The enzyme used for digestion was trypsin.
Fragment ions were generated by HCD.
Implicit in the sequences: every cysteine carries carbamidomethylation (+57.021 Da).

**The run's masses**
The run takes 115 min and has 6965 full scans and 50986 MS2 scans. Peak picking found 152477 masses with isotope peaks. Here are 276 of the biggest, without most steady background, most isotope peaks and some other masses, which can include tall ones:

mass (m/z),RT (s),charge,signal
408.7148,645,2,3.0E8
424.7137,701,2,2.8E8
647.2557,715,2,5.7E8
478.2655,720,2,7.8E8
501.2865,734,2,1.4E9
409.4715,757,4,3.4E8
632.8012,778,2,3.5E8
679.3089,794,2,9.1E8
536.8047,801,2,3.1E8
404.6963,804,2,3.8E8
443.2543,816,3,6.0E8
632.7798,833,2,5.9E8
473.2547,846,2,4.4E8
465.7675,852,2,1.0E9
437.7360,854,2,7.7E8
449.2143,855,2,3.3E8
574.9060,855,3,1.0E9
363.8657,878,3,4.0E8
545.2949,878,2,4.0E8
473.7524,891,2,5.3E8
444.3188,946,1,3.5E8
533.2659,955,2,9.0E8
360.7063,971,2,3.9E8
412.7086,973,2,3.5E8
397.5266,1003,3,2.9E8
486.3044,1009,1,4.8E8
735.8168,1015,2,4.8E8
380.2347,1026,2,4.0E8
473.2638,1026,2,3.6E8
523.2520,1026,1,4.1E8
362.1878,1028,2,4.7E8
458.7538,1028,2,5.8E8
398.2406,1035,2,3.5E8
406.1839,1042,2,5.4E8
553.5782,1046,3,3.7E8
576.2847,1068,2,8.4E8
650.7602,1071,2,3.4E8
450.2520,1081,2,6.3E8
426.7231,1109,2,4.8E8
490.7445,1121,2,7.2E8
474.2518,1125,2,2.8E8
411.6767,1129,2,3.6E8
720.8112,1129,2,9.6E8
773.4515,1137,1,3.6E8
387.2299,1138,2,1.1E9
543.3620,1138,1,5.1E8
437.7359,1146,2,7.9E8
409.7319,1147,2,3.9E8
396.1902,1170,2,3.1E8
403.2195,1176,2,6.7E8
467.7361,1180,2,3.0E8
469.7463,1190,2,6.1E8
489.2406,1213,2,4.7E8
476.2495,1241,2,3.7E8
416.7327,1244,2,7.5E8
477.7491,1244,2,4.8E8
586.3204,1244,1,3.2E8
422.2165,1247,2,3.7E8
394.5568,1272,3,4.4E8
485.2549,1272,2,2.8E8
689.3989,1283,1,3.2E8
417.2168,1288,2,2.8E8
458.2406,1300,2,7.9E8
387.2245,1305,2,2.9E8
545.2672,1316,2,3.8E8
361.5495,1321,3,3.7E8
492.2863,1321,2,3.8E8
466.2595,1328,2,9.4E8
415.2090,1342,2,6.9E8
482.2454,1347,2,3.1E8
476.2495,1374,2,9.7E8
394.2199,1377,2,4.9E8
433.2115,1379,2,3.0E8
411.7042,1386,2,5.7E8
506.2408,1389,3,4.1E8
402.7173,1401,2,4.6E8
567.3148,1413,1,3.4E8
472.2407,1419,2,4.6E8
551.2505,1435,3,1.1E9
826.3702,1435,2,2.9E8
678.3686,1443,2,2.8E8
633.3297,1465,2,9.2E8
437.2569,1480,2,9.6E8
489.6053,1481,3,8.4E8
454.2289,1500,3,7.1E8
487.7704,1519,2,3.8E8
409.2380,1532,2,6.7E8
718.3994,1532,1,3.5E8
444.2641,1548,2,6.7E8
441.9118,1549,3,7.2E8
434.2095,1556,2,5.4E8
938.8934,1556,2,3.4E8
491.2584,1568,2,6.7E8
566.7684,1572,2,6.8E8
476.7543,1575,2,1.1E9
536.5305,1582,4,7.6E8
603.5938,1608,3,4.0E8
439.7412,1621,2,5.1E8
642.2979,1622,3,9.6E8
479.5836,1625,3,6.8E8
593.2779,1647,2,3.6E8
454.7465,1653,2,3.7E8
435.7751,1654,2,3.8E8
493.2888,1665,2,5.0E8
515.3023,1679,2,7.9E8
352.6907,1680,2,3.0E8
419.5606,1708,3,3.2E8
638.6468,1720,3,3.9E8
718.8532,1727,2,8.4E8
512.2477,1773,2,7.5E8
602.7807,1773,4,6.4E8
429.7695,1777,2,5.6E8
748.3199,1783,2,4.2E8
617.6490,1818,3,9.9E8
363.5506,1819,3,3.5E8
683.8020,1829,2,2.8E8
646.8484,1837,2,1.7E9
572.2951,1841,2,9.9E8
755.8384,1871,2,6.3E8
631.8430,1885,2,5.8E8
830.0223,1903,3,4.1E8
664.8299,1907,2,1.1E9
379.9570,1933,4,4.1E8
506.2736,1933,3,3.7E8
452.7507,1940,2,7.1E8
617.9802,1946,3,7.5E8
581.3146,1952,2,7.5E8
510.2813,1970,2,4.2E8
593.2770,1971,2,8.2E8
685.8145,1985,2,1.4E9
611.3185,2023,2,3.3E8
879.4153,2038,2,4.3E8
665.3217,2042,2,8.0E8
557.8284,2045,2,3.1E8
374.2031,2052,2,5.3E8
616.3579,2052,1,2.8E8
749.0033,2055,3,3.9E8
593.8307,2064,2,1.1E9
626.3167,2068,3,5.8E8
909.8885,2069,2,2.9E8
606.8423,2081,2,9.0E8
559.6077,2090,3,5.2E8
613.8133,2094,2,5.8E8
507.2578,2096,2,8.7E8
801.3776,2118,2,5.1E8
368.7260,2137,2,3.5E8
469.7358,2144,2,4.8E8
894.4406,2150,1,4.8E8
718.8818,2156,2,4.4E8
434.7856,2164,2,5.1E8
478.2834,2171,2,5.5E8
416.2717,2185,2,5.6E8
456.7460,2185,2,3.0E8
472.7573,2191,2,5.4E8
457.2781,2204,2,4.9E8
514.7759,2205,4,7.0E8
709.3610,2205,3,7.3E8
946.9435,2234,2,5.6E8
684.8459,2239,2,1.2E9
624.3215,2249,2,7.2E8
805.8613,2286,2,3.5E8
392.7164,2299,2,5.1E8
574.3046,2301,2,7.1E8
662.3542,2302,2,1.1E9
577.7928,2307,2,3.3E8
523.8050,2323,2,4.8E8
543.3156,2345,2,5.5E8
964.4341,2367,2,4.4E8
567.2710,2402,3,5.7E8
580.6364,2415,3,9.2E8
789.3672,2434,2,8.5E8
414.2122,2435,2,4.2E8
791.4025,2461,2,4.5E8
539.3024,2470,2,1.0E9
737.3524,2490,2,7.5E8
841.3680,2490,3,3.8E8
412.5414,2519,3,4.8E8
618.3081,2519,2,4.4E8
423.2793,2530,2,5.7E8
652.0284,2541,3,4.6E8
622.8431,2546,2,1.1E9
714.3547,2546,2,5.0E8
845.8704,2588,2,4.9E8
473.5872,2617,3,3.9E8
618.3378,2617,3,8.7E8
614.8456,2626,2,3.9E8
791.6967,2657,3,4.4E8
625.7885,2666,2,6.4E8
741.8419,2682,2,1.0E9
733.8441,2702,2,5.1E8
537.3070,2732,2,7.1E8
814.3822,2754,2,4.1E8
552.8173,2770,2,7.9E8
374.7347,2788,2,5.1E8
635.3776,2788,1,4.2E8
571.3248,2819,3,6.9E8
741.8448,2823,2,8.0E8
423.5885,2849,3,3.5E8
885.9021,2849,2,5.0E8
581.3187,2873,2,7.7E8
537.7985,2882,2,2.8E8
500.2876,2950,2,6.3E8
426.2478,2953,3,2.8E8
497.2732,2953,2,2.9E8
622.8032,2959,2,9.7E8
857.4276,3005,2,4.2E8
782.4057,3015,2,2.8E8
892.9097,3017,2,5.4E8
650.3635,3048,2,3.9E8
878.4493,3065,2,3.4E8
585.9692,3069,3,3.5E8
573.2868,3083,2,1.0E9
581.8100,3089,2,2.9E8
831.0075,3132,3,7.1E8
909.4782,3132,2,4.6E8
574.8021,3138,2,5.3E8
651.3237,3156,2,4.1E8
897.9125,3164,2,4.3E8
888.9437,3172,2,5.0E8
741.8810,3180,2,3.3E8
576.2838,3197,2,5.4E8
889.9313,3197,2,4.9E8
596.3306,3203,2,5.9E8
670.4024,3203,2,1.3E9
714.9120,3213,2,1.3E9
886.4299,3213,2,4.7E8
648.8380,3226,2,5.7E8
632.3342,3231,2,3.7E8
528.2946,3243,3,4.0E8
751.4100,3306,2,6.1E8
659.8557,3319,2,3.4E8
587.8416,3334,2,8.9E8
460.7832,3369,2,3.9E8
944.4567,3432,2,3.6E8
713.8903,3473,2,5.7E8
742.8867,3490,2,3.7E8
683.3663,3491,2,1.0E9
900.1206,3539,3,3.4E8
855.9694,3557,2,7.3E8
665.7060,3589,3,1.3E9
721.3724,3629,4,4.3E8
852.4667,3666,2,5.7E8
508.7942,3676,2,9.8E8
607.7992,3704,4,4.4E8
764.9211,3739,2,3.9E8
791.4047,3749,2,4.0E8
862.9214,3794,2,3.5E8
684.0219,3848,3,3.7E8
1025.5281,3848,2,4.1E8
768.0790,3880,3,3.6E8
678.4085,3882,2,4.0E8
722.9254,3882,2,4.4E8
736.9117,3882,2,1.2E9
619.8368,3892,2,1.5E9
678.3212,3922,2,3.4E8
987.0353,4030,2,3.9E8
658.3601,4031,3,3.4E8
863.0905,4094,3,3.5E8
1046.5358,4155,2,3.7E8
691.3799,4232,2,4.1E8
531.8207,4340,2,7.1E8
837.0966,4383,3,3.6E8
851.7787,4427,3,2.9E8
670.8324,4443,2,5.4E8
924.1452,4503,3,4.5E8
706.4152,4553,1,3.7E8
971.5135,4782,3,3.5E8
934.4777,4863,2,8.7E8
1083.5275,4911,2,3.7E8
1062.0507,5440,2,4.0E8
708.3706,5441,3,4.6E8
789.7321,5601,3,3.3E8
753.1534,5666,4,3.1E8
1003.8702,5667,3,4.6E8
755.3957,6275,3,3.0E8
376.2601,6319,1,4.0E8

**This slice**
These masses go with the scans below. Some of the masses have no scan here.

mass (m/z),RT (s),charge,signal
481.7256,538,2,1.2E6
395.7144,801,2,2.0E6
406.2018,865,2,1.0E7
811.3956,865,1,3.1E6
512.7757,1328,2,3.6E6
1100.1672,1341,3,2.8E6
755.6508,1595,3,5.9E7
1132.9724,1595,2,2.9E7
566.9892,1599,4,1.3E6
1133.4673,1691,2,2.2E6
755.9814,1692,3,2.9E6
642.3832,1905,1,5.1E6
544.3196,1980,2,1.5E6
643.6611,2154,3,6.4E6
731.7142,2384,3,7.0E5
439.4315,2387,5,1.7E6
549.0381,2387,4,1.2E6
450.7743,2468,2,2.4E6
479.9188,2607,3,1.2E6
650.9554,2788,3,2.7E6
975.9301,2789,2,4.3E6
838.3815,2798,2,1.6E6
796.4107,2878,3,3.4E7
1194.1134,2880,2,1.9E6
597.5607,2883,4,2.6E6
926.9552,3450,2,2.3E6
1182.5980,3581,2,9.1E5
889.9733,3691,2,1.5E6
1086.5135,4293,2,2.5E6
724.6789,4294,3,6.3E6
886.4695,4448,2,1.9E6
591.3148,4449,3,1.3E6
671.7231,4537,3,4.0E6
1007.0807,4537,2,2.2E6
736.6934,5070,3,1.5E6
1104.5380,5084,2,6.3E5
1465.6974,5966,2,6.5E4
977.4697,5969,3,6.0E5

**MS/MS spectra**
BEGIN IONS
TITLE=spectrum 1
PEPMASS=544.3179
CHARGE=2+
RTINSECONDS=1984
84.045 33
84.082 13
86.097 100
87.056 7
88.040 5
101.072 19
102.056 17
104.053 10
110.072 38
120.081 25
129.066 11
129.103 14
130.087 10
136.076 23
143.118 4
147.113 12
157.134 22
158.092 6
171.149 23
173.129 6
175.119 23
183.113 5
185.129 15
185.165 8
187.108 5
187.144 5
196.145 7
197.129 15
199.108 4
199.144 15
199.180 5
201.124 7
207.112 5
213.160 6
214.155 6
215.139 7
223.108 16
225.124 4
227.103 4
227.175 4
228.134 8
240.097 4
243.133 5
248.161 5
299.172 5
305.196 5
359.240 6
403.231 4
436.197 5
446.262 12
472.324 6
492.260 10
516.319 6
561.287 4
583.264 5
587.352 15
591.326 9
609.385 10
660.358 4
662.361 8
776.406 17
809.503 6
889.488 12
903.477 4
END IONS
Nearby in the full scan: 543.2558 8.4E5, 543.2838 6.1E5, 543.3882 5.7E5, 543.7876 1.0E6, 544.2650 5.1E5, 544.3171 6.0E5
Shortlist: {"VVINAVGPYR": 0.99}
Explained peaks:
immonium L/I 86.097
immonium N 87.056
immonium Y 136.076
y1-NH3 158.092
a2 171.149
y1 175.119
b2 199.144
int. AVG 228.134
int. INA 299.172
y4 492.260
y5 591.326
y6 662.361
y7 776.406
y8 889.488

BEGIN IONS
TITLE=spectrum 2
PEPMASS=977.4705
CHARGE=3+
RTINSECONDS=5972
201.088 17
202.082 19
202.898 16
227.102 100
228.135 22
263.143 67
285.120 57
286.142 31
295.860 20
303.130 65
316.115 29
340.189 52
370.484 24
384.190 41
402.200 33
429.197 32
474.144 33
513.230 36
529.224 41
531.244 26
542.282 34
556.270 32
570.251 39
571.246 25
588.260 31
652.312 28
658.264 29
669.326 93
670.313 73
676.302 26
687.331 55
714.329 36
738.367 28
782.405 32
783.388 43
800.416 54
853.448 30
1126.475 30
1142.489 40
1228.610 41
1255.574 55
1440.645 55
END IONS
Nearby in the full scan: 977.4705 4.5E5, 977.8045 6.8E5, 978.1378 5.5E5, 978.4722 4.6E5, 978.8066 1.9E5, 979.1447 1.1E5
Shortlist: {"SNTVEGVIAEDLPELSELNEDDLNALM": 0.90}
Explained peaks:
int. AE 201.088
b2 202.082
int. PE 227.102
int. LN 228.135
y2 263.143
b3-H2O 285.120
int. VEG 286.142
b3 303.130
int. AED 316.115
int. LPE 340.189
b4-H2O 384.190
b4 402.200
int. IAED 429.197
int. NEDD 474.144
b5-H2O 513.230
b5 531.244
b6-H2O 570.251
b6 588.260
b7-H2O 669.326
b7 687.331
b8-H2O 782.405
b8-NH3 783.388
b8 800.416
b9-H2O 853.448
b12 1228.610

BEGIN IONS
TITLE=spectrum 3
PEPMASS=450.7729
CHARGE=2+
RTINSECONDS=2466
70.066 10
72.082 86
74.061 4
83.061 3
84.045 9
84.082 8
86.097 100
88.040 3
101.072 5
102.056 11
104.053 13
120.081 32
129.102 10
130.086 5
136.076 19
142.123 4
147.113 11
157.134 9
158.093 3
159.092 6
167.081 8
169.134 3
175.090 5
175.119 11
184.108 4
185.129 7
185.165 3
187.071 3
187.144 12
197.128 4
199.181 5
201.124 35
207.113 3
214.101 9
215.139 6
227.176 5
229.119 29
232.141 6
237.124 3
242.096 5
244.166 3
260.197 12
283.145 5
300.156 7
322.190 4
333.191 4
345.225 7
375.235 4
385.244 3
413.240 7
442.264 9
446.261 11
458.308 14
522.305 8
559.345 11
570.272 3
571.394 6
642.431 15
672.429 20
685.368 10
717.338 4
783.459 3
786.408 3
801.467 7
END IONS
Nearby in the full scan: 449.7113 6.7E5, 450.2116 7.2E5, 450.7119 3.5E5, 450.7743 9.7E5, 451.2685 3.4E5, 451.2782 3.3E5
Shortlist: {"VELLGEIK": 0.99}
Explained peaks:
immonium V 72.082
immonium E-H2O 84.045
immonium K-NH3 84.082
immonium L/I 86.097
immonium E 102.056
y1-H2O 129.102
y1-NH3 130.086
y1 147.113
int. GE 187.071
int. LL-CO 199.181
a2 201.124
int. LL 227.176
b2 229.119
y2 260.197
int. LGE 300.156
int. ELLG 413.240
precursor-NH3++ 442.264
y4 446.261
y5 559.345
y6 672.429
y7-H2O 783.459
y7 801.467

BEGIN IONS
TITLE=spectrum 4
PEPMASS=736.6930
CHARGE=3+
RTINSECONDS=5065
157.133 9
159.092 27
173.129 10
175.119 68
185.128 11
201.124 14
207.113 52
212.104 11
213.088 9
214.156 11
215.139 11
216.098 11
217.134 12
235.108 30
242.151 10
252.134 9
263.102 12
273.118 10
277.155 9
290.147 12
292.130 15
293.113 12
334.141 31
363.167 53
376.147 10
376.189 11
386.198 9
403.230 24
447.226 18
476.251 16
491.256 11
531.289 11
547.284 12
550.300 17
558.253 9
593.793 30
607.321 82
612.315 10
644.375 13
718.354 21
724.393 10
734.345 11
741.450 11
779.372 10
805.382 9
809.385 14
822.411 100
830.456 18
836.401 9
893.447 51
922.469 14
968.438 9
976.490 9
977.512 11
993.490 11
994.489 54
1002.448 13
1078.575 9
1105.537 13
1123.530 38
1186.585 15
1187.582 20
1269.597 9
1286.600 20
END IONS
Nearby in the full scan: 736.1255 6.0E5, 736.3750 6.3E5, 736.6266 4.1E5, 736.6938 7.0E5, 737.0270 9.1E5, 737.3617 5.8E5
Shortlist: {"AYQIAFDLYETASQGFLDR": 0.99}
Explained peaks:
int. IA-CO 157.133
y1 175.119
int. IA 185.128
a2 207.113
int. QI-CO 214.156
int. SQ 216.098
b2 235.108
int. QI 242.151
int. FD 263.102
y2-NH3 273.118
int. LY 277.155
y2 290.147
int. YQ 292.130
int. YE 293.113
int. AFD 334.141
b3 363.167
int. FDL 376.189
y3 403.230
y8++ 447.226
b4 476.251
b5 547.284
y4 550.300
y5 607.321
y6-NH3 718.354
y7-NH3 805.382
b7 809.385
y7 822.411
y8 893.447
b8 922.469
y9-H2O 976.490
y9 994.489
y10-H2O 1105.537
y10 1123.530
y11 1286.600

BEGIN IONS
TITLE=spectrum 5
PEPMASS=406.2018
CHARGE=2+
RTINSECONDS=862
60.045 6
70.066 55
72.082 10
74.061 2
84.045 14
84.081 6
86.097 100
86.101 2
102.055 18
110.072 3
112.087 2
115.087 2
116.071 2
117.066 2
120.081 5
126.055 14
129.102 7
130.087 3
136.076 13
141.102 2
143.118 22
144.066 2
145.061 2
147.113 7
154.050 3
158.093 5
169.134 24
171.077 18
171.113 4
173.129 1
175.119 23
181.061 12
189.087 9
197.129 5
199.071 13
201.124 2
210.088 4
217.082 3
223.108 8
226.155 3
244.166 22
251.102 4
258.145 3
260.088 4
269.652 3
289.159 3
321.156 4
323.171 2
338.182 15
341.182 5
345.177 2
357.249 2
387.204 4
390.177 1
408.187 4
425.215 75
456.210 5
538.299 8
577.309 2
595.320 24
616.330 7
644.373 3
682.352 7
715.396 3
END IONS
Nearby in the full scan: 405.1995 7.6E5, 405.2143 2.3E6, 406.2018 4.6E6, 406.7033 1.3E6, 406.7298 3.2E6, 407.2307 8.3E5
Shortlist: {"ESGLSYR": 0.99}
Explained peaks:
immonium S 60.045
immonium E-H2O 84.045
immonium L/I 86.097
a1 102.055
immonium R-NH3 112.087
int. SG-CO 117.066
immonium Y 136.076
int. GL-CO 143.118
int. SG 145.061
y1-NH3 158.093
int. GL 171.113
int. LS-CO 173.129
y1 175.119
a2 189.087
b2-H2O 199.071
int. LS 201.124
b2 217.082
int. SY-CO 223.108
int. SY 251.102
int. SGL 258.145
y4++ 269.652
y5-H2O++ 289.159
y2-NH3 321.156
y2 338.182
int. SGLS 345.177
y3-NH3 408.187
y3 425.215
b5-H2O 456.210
y4 538.299
y5-H2O 577.309
y5 595.320
y6 682.352

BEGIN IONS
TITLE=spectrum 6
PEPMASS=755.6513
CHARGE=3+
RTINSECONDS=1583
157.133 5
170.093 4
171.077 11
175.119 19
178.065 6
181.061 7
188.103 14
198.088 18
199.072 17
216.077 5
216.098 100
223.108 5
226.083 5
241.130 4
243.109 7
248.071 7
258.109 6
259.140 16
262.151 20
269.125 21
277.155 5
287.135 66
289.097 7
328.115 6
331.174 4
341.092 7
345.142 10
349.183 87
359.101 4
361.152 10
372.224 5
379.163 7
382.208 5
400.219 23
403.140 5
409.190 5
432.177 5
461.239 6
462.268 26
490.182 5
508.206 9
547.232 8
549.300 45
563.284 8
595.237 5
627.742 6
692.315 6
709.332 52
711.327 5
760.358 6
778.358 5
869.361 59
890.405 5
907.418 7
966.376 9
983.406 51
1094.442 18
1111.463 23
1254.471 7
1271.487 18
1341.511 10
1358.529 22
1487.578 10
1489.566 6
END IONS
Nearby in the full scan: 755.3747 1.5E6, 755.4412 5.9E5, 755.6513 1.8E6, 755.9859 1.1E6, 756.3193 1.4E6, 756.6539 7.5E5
Shortlist: {"NTAIYSQESCQNCCSISSR": 0.99}
Explained peaks:
y1 175.119
a2 188.103
b2-H2O 198.088
b2-NH3 199.072
b2 216.098
int. QN 243.109
int. SC 248.071
int. QE 258.109
a3 259.140
y2 262.151
b3-H2O 269.125
int. IY 277.155
b3 287.135
int. CQ 289.097
y3-H2O 331.174
int. SQE 345.142
y3 349.183
int. CSI 361.152
a4 372.224
int. YSQ 379.163
b4-H2O 382.208
b4 400.219
int. CQN 403.140
y4 462.268
int. YSQE 508.206
y9-H2O++ 547.232
y5 549.300
b5 563.284
y10-NH3++ 627.742
y6 709.332
b7-H2O 760.358
y7 869.361
b8 907.418
y8-NH3 966.376
y8 983.406
y9-NH3 1094.442
y9 1111.463
y10-NH3 1254.471
y10 1271.487
y11-NH3 1341.511
y11 1358.529
y12 1487.578

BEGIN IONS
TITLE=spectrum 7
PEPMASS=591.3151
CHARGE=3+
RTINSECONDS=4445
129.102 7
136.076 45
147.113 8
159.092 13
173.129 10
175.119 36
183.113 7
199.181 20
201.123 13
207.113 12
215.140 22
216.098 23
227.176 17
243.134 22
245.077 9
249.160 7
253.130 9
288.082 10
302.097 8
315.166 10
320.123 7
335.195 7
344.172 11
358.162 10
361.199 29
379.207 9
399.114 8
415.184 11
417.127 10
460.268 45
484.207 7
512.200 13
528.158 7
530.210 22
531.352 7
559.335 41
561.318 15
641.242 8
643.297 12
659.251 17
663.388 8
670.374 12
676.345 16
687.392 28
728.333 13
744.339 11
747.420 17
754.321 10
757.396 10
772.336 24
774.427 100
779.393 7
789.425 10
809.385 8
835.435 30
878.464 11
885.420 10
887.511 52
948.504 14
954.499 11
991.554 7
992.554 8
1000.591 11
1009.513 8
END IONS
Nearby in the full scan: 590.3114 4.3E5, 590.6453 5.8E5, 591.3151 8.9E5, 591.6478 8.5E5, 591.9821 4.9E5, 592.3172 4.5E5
Shortlist: {"LEDGDELLLSQVVWR": 0.99}
Explained peaks:
immonium W 159.092
int. LS-CO 173.129
y1 175.119
int. LS-H2O 183.113
int. LL-CO 199.181
int. LS 201.123
a2 215.140
int. SQ 216.098
int. LL 227.176
b2 243.134
int. ED 245.077
int. DGD 288.082
int. EDG 302.097
int. SQV 315.166
y2-NH3 344.172
b3 358.162
y2 361.199
y6-NH3++ 379.207
b4 415.184
int. EDGD 417.127
y3 460.268
b5-H2O 512.200
b5 530.210
y4 559.335
b6-H2O 641.242
b6 659.251
y5-NH3 670.374
y5 687.392
a7 744.339
b7-H2O 754.321
y6-NH3 757.396
b7 772.336
y6 774.427
b8 885.420
y7 887.511
y8 1000.591
Likely also present: SSYLNNVLMSELSLAK [z=3] - y1 147.113, y5 531.352, y7 747.420, y8 878.464, y9 991.554

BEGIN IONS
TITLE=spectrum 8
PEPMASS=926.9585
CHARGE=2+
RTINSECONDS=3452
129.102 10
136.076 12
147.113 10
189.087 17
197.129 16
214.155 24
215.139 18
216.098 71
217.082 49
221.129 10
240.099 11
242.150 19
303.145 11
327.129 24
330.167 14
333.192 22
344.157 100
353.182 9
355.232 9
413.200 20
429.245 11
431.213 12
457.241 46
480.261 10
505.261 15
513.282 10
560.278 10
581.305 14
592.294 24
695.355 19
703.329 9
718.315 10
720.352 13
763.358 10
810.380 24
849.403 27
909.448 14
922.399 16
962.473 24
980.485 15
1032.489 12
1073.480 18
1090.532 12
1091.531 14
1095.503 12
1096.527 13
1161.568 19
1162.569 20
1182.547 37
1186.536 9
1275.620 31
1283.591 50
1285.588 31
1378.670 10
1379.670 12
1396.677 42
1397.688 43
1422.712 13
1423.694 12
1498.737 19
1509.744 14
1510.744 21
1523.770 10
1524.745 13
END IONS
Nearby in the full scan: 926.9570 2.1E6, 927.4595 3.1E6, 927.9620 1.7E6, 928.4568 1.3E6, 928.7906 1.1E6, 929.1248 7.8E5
Shortlist: {"SQQILTSDAVDNTFWK": 0.99}
Explained peaks:
y1-H2O 129.102
y1 147.113
int. TS 189.087
int. LT-H2O 197.129
int. QI-CO 214.155
int. LT 215.139
b2 216.098
int. QI 242.150
b3-NH3 327.129
y2 333.192
b3 344.157
int. QIL 355.232
a4 429.245
b4 457.241
y3 480.261
y4 581.305
y5 695.355
y6 810.380
y7 909.448
y8-H2O 962.473
y8 980.485
y9 1095.503
y10 1182.547
y11 1283.591
y12-H2O 1378.670
y12-H2O isotope 1379.670
y12 1396.677
y12 isotope 1397.688
Likely also present: SEITFNAQLEQSTEQK [z=2] - b2 217.082, b3 330.167, b4 431.213, y4 505.261, y5 592.294, y6 720.352, b7 763.358, y9 1090.532, y11 1275.620

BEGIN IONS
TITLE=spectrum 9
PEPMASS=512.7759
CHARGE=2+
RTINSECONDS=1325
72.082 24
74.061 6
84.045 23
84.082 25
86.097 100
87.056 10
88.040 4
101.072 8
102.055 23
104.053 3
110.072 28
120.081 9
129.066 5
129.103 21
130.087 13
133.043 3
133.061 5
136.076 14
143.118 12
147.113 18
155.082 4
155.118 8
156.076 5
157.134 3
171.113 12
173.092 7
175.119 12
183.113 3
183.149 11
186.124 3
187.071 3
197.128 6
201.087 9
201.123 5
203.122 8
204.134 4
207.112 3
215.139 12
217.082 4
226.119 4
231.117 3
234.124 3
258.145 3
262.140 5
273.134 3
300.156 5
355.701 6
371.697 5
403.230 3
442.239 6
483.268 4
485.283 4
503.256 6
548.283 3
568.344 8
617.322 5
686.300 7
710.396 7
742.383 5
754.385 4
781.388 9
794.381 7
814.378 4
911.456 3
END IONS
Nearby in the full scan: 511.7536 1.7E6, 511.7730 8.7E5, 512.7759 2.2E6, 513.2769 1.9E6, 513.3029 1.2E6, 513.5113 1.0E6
Shortlist: {"LGELEHAQK": 0.65}
Explained peaks:
immonium E-H2O 84.045
immonium K-NH3 84.082
immonium L/I 86.097
immonium Q 101.072
immonium E 102.055
immonium H 110.072
y1-H2O 129.103
y1-NH3 130.087
a2 143.118
y1 147.113
b2 171.113
y2-NH3 258.145
b3 300.156
y4 483.268
y8 911.456

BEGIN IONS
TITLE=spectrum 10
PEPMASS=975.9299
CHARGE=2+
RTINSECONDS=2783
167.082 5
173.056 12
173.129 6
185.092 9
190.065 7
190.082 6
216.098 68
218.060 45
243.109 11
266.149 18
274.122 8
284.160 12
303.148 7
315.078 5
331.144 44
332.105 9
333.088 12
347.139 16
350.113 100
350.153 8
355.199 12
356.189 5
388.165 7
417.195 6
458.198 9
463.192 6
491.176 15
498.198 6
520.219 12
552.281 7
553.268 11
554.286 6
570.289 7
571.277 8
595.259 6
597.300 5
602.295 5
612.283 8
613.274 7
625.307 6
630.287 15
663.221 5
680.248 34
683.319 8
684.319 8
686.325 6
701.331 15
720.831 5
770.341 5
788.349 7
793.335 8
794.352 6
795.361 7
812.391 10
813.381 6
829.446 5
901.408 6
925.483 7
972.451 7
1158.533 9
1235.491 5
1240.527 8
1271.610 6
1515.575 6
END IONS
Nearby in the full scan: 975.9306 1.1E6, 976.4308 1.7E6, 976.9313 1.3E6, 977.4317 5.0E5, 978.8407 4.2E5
Shortlist: {"TNMPSVASQNQLCGLCGN": 0.99}
Explained peaks:
int. PS-H2O 167.082
y2-NH3 173.056
int. PS 185.092
int. CG-CO 190.065
y2 190.082
b2 216.098
int. CG 218.060
int. QN 243.109
int. PSV-H2O 266.149
int. LC 274.122
int. PSV 284.160
int. LCG 331.144
y3-H2O 332.105
y3-NH3 333.088
b3 347.139
y3 350.113
int. PSVA 355.199
int. GLCG 388.165
int. SQNQ 458.198
y4 463.192
int. CGLC 491.176
y5 520.219
int. PSVASQ 570.289
a6 602.295
b6-H2O 612.283
b6 630.287
y6-NH3 663.221
y6 680.248
b7-H2O 683.319
b7 701.331
b8-H2O 770.341
y7 793.335
b11 1158.533
b12 1271.610

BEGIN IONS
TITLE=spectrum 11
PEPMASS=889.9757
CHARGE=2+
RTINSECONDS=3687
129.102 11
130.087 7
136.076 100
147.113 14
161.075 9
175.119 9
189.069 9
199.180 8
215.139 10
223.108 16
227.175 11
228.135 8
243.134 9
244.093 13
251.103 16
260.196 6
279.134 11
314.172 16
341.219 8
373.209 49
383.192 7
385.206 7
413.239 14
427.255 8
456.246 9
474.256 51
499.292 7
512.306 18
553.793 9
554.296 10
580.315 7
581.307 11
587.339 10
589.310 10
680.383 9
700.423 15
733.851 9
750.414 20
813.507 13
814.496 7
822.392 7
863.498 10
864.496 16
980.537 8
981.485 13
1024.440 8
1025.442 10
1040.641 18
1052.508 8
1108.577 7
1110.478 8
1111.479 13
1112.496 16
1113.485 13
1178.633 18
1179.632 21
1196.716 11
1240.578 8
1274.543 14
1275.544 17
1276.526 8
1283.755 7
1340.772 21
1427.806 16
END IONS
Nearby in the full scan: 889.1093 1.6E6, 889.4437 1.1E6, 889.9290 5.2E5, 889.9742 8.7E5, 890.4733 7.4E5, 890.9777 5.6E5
Shortlist: {"GMYSGSGVNILLITPEK": 0.99}
Explained peaks:
y1-H2O 129.102
y1-NH3 130.087
immonium Y 136.076
y1 147.113
a2 161.075
b2 189.069
int. IL-CO 199.180
int. IT 215.139
int. YS-CO 223.108
int. IL 227.175
int. NI 228.135
int. YS 251.103
int. NIL 341.219
y3 373.209
y4-H2O 456.246
y4 474.256
y9-NH3++ 512.306
y5 587.339
y6 700.423
y7 813.507
y9 1040.641
y11 1196.716
y12 1283.755
y13 1340.772
y14 1427.806

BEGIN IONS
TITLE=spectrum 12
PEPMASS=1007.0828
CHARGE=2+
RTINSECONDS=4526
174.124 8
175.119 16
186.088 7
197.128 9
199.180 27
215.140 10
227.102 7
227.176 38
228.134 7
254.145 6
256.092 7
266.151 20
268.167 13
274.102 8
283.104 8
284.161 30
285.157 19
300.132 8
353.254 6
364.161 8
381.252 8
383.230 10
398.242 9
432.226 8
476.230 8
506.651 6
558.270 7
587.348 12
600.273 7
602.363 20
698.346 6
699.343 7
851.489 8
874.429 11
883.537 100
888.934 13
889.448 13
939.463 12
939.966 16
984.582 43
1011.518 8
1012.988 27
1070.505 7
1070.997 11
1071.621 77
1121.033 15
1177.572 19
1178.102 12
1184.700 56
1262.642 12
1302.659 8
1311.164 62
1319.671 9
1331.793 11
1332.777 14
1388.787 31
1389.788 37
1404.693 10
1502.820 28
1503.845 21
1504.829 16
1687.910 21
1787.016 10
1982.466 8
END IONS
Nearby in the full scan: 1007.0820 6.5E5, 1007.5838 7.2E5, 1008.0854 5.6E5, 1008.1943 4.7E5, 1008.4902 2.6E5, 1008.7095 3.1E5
Shortlist: {"LIVGQNGFLSTPALSNLIR": 0.99}
Explained peaks:
y1 175.119
int. GQ 186.088
a2 199.180
b2 227.176
int. NL 228.134
int. VGQ 285.157
int. GQN 300.132
int. TPAL 383.230
int. IVGQ 398.242
int. NGFL 432.226
y5 602.363
y8 883.537
y9 984.582
y10 1071.621
y11 1184.700
y12 1331.793
y13 1388.787
y13 isotope 1389.788
y14 1502.820
y16 1687.910
y17 1787.016

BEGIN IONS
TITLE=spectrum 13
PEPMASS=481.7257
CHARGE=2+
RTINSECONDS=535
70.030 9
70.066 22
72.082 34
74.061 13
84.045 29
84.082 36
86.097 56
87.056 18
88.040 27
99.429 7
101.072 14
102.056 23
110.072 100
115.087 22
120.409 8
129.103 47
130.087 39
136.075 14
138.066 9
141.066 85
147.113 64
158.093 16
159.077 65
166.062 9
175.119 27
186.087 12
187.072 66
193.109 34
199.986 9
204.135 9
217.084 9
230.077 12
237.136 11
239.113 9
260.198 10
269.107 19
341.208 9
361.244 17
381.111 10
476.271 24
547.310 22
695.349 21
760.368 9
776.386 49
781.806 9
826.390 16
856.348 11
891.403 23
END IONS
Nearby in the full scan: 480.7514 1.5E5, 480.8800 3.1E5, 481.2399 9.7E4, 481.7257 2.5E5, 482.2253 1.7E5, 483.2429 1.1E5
Shortlist: {"ADDNADTIK": 0.99}
Explained peaks:
immonium T 74.061
immonium K-NH3 84.082
immonium L/I 86.097
immonium N 87.056
immonium D 88.040
y1-H2O 129.103
y1-NH3 130.087
y1 147.113
a2 159.077
b2 187.072
y2 260.198
y3 361.244
y4 476.271
y5 547.310
y7 776.386
y8 891.403

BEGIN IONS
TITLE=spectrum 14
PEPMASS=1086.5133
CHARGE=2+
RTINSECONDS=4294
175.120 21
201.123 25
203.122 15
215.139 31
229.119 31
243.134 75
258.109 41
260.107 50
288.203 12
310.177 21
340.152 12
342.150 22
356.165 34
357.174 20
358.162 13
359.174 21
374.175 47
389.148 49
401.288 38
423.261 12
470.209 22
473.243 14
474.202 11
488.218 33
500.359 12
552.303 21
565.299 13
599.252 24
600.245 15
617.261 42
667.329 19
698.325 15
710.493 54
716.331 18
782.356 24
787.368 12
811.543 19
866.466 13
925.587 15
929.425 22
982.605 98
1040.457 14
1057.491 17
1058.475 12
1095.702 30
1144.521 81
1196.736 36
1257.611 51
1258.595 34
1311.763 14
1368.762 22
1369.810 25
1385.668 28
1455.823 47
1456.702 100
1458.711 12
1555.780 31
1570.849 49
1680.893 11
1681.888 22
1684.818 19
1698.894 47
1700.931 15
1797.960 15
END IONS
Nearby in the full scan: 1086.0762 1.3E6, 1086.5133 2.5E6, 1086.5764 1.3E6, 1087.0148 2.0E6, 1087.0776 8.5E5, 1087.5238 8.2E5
Shortlist: {"EVMQEVAQLSQFDDELYK": 0.99}
Explained peaks:
a2 201.123
b2 229.119
y2 310.177
int. DEL-H2O 340.152
b3-H2O 342.150
int. DEL 358.162
int. VMQ 359.174
int. MQE 389.148
y3 423.261
b4-H2O 470.209
b4 488.218
y4 552.303
b5-H2O 599.252
b5-NH3 600.245
b5 617.261
y5 667.329
b6-H2O 698.325
b6 716.331
y6 782.356
b7 787.368
y7 929.425
y8-NH3 1040.457
y8 1057.491
y9 1144.521
y10 1257.611
y11 1385.668
y12 1456.702
y13 1555.780
y14 1684.818
Likely also present: ELMVQDSGDTIGNTPLVLLR [z=2] - y1 175.120, b2 243.134, y2 288.203, b3 374.175, y3 401.288, b4 473.243, y4 500.359, y6 710.493, y7 811.543, y8 925.587, y9 982.605, y11 1196.736, y12 1311.763, y14 1455.823, y15 1570.849

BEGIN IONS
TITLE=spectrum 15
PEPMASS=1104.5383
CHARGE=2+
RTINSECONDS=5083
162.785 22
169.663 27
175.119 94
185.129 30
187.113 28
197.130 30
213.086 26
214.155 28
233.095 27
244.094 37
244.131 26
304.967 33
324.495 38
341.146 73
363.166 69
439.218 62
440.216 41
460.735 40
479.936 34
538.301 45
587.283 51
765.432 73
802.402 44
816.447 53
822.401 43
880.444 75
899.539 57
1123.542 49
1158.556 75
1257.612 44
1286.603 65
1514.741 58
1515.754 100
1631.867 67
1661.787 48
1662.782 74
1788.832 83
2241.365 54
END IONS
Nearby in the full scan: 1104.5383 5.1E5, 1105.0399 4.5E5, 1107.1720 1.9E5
Same neutral mass as scan 4, in a different charge state and at about the same time. The peaks in common include that scan's b3, y1, y7, y10 and y11.
Shortlist: {"AYQIAFDLYETASQGFLDR": 0.90}
Explained peaks:
y1 175.119
b3 363.166
y7 822.401
y10 1123.542
y11 1286.603
y14 1661.787
y14 isotope 1662.782
b16-NH3 1788.832

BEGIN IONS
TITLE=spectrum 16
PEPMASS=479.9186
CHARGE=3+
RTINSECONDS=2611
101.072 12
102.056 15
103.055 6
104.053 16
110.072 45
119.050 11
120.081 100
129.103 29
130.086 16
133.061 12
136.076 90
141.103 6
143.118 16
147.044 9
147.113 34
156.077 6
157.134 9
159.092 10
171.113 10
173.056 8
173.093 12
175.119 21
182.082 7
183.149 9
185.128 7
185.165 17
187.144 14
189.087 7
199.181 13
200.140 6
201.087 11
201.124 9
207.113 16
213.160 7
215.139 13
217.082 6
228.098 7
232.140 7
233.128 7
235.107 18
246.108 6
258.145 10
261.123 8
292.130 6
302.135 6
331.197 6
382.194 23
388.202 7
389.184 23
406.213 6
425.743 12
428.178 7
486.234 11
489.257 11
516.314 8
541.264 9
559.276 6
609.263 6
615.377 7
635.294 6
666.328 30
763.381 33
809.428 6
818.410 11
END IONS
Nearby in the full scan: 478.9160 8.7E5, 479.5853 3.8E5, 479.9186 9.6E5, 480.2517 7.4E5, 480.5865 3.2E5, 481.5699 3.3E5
Shortlist: {"AETSGLIPPYQMK via the M+3 peak": 0.99}
Explained peaks:
immonium Q 101.072
immonium E 102.056
immonium M 104.053
y1-H2O 129.103
y1-NH3 130.086
immonium Y 136.076
y1 147.113
a2 173.093
b2 201.087
int. TSG-H2O 228.098
int. TSG 246.108
int. SGL 258.145
b3 302.135
y6++ 382.194
y3-H2O 388.202
y3-NH3 389.184
y3 406.213
b5-H2O 428.178
int. PPYQ 486.234
b6-H2O 541.264
b6 559.276
y5 666.328
y6 763.381

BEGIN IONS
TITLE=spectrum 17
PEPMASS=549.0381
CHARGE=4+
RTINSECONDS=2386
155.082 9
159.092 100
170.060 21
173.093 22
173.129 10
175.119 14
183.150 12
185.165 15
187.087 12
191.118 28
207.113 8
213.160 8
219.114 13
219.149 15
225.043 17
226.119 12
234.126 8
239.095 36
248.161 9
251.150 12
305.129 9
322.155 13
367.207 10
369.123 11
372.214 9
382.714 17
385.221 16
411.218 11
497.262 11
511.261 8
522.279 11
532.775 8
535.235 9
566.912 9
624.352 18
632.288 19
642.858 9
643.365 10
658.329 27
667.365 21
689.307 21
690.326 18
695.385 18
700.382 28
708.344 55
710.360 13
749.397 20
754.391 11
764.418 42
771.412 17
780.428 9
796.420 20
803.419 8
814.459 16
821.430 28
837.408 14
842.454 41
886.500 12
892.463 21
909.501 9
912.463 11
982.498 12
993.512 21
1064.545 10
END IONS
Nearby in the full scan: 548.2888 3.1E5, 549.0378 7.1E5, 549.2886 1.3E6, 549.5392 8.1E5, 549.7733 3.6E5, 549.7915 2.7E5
Shortlist: {"FAGRPELAWTATAIGEHHTK": 0.99}
Explained peaks:
int. TA-H2O 155.082
immonium W 159.092
int. TA 173.093
a2 191.118
b2 219.114
y2 248.161
y3-H2O 367.207
y3 385.221
y7++ 411.218
y9++ 497.262
y4 522.279
y10++ 532.775
b6 658.329
y6-H2O 690.326
y6 708.344
b7-NH3 754.391
b7 771.412
y7-H2O 803.419
a8 814.459
y7 821.430
b8 842.454
y8 892.463
y9 993.512
y10 1064.545

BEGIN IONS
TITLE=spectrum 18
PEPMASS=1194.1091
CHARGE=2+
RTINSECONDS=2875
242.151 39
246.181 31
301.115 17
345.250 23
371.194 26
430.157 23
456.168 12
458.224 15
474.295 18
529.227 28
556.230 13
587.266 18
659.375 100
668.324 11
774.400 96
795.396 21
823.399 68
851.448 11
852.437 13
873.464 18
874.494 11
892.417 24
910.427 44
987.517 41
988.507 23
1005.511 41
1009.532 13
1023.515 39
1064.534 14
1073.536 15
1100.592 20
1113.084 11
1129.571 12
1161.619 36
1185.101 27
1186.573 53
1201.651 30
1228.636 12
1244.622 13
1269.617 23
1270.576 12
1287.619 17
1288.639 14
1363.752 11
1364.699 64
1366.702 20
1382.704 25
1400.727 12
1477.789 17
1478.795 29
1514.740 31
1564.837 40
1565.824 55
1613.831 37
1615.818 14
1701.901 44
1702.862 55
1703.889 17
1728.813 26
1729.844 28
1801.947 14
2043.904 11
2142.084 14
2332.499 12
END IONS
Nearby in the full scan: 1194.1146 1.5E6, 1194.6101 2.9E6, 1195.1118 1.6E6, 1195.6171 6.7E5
Shortlist: {"LQESEVHSIYTLNVN[Deamidated]GQEVVK": 0.99}
Explained peaks:
b2 242.151
y2 246.181
int. N[Deamidated]GQ 301.115
y3 345.250
b3 371.194
int. N[Deamidated]GQE 430.157
b4 458.224
y4 474.295
b5 587.266
y6 659.375
b6-H2O 668.324
y7 774.400
a7 795.396
b7 823.399
y15++ 851.448
y8 873.464
b8-H2O 892.417
b8 910.427
y9 987.517
b9-H2O 1005.511
b9 1023.515
y19-H2O++ 1064.534
y19++ 1073.536
y10 1100.592
precursor-H2O++ 1185.101
b10 1186.573
y11 1201.651
b11-H2O 1269.617
b11-NH3 1270.576
b11 1287.619
y12 1364.699
b12-H2O 1382.704
b12 1400.727
y13 1477.789
y13 isotope 1478.795
b13 1514.740
y14 1564.837
b14 1613.831
y15 1701.901
b15 1728.813

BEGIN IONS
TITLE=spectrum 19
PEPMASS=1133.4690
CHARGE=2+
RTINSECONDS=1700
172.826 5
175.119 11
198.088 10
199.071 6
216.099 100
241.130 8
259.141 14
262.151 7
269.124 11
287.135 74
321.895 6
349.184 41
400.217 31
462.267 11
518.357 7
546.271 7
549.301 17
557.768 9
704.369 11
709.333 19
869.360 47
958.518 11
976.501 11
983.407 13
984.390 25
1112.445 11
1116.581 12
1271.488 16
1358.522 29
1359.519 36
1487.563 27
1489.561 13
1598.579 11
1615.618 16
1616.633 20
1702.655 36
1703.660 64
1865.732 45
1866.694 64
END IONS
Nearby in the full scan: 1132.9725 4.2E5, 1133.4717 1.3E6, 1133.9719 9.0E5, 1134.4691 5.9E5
Shortlist: {"NTAIYSQESCQNCCSISSR via the M+1 peak": 0.85}
Explained peaks:
y1 175.119
b2-H2O 198.088
b2-NH3 199.071
b2 216.099
a3 259.141
y2 262.151
b3-H2O 269.124
b3 287.135
y3 349.184
b4 400.217
y4 462.267
y5 549.301
y6 709.333
y7 869.360
y8 983.407
y10 1271.488
y11 1358.522
y11 isotope 1359.519
y12 1487.563
y13-NH3 1598.579
y13 1615.618
y13 isotope 1616.633
y14 1702.655
y14 isotope 1703.660
y15 1865.732

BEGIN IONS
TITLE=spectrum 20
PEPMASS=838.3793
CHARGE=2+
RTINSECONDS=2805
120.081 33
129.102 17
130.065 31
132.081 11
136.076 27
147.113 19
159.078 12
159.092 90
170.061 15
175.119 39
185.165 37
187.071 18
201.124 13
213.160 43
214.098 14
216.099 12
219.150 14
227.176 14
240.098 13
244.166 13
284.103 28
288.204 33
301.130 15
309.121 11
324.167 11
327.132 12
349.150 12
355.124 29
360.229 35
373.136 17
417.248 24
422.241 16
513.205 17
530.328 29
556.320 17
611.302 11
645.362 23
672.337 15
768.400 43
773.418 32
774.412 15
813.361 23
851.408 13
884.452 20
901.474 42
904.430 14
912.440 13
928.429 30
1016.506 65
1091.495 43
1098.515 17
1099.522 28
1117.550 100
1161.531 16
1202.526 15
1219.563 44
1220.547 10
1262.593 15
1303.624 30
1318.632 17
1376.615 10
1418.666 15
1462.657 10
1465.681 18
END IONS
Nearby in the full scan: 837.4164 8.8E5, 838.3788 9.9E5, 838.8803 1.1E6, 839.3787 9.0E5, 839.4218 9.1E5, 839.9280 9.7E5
Shortlist: {"EGADWTDQQDLELR": 0.90}
Explained peaks:
a2 159.078
immonium W 159.092
y1 175.119
b2 187.071
b3-H2O 240.098
y2 288.204
b4-H2O 355.124
b4 373.136
y3 417.248
y4 530.328
y5 645.362
y6 773.418
y7-NH3 884.452
y7 901.474
y8 1016.506
y9 1117.550
y10 1303.624
y11 1418.666

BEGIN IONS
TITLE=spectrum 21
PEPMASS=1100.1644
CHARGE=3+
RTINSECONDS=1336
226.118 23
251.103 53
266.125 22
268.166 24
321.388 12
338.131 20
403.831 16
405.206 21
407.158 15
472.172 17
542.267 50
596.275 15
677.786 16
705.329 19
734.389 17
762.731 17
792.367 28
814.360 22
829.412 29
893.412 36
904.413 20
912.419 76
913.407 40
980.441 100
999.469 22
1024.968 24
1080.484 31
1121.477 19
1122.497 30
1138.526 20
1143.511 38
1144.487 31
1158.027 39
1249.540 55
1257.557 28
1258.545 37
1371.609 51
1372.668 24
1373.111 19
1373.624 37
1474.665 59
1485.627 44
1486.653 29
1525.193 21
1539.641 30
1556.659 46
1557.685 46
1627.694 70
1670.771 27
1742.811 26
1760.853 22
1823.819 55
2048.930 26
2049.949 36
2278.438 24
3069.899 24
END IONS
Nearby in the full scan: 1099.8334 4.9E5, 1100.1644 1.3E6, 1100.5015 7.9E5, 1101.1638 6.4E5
Shortlist: {"SYSSQTTTQHQPQPVAANNNYSTSYHTER via the M+1 peak": 0.55, "SYSSQTTTQHQPQ[Deamidated]PVAANNNYSTSYHTER": 0.20, "SYSSQTTTQHQ[Deamidated]PQPVAANNNYSTSYHTER": 0.10}
Explained peaks (best match):
int. QP 226.118
b2 251.103
int. QH 266.125
int. PVA 268.166
b3 338.131
y3 405.206
b4-H2O 407.158
y4 542.267
y11-NH3++ 677.786
y5 705.329
y6 792.367
y14++ 814.360
y7 893.412
y16++ 912.419
y8 980.441
y18++ 1024.968
y19-NH3++ 1080.484
b10 1121.477
y9 1143.511
b11 1249.540
y10 1257.557
y11 1371.609
y24++ 1373.111
y24++ isotope 1373.624
b13 1474.665
y12 1485.627
y13-NH3 1539.641
y13 1556.659
y14 1627.694
b15 1670.771
y16 1823.819
y18 2048.930
y18 isotope 2049.949

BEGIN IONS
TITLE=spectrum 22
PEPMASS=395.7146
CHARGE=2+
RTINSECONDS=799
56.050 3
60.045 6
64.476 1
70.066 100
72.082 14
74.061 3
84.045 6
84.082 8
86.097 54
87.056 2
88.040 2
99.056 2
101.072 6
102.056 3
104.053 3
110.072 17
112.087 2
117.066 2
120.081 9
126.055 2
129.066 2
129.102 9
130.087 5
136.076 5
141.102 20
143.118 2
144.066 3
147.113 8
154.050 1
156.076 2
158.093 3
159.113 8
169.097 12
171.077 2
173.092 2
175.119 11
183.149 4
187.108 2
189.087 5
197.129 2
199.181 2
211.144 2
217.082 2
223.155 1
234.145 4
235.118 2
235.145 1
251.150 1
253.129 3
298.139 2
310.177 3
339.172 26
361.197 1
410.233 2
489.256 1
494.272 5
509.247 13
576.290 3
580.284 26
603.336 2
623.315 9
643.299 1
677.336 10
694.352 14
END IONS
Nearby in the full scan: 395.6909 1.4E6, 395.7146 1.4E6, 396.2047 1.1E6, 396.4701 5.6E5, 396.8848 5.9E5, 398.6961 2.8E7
Shortlist: {"LPAGNYR": 0.90}
Explained peaks:
immonium P 70.066
immonium L/I 86.097
immonium N 87.056
int. AG-CO 101.072
immonium R-NH3 112.087
int. AG 129.066
immonium Y 136.076
int. PA-CO 141.102
y1-NH3 158.093
int. PA 169.097
y1 175.119
a2 183.149
b2 211.144
y6++ 339.172
y4 509.247
y5 580.284
y6 677.336

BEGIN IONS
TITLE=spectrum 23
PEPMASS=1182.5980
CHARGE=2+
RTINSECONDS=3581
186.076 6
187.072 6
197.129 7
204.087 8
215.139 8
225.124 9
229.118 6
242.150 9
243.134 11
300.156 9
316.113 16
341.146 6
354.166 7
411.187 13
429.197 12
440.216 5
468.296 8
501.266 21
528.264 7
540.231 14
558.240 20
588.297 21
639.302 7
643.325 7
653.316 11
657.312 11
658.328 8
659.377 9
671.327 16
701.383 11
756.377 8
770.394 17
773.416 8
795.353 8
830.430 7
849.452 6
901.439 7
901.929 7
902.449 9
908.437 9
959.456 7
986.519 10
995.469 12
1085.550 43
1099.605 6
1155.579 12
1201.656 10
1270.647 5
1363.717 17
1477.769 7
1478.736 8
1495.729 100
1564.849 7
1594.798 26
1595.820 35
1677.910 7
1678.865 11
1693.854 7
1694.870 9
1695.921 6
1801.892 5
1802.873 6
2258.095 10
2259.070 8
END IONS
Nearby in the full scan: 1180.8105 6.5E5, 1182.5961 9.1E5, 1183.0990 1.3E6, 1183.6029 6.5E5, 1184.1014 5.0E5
Shortlist: {"EIEGELVVPENPVEEISPEQK": 0.99}
Explained peaks:
int. EG 187.072
int. VP 197.129
a2 215.139
b2-H2O 225.124
int. VE 229.118
b2 243.134
int. IEG 300.156
int. EGE 316.113
int. PEN 341.146
b3-H2O 354.166
b4-H2O 411.187
b4 429.197
int. VPEN 440.216
y4 501.266
b5-H2O 540.231
b5 558.240
y5 588.297
a6 643.325
b6-H2O 653.316
b6 671.327
y6 701.383
b7 770.394
y7 830.430
y10 1155.579
y13 1495.729
y14 1594.798
y15 1693.854
y15 isotope 1694.870

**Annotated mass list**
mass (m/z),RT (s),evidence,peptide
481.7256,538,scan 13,ADDNADTIK
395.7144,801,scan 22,LPAGNYR
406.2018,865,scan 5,ESGLSYR
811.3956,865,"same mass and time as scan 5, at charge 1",ESGLSYR
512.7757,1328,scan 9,LGELEHAQK (uncertain)
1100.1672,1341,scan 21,SYSSQTTTQHQPQPVAANNNYSTSYHTER via the M+1 peak (modification uncertain)
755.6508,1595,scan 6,NTAIYSQESCQNCCSISSR
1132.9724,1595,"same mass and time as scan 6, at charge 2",NTAIYSQESCQNCCSISSR
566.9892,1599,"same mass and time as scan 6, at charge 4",NTAIYSQESCQNCCSISSR
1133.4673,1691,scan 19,NTAIYSQESCQNCCSISSR via the M+1 peak
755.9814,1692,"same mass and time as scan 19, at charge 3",NTAIYSQESCQNCCSISSR via the M+1 peak
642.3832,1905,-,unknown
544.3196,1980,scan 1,VVINAVGPYR
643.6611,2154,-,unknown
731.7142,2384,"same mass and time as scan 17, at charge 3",FAGRPELAWTATAIGEHHTK
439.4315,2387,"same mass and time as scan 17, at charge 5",FAGRPELAWTATAIGEHHTK
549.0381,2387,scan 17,FAGRPELAWTATAIGEHHTK
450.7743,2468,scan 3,VELLGEIK
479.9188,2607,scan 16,AETSGLIPPYQMK via the M+3 peak
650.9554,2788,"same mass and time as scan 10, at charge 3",TNMPSVASQNQLCGLCGN
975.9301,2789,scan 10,TNMPSVASQNQLCGLCGN
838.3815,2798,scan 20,EGADWTDQQDLELR
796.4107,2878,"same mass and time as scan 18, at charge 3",LQESEVHSIYTLNVN[Deamidated]GQEVVK
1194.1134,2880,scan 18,LQESEVHSIYTLNVN[Deamidated]GQEVVK
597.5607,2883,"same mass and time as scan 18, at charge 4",LQESEVHSIYTLNVN[Deamidated]GQEVVK
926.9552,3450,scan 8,SQQILTSDAVDNTFWK
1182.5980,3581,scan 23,EIEGELVVPENPVEEISPEQK
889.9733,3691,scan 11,GMYSGSGVNILLITPEK
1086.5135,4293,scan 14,EVMQEVAQLSQFDDELYK
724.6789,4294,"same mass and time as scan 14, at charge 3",EVMQEVAQLSQFDDELYK
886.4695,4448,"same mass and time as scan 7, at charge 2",LEDGDELLLSQVVWR
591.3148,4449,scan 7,LEDGDELLLSQVVWR
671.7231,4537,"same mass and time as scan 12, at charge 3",LIVGQNGFLSTPALSNLIR
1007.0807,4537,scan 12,LIVGQNGFLSTPALSNLIR
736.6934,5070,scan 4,AYQIAFDLYETASQGFLDR
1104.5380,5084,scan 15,AYQIAFDLYETASQGFLDR
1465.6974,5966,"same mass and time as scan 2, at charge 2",SNTVEGVIAEDLPELSELNEDDLNALM
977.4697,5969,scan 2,SNTVEGVIAEDLPELSELNEDDLNALM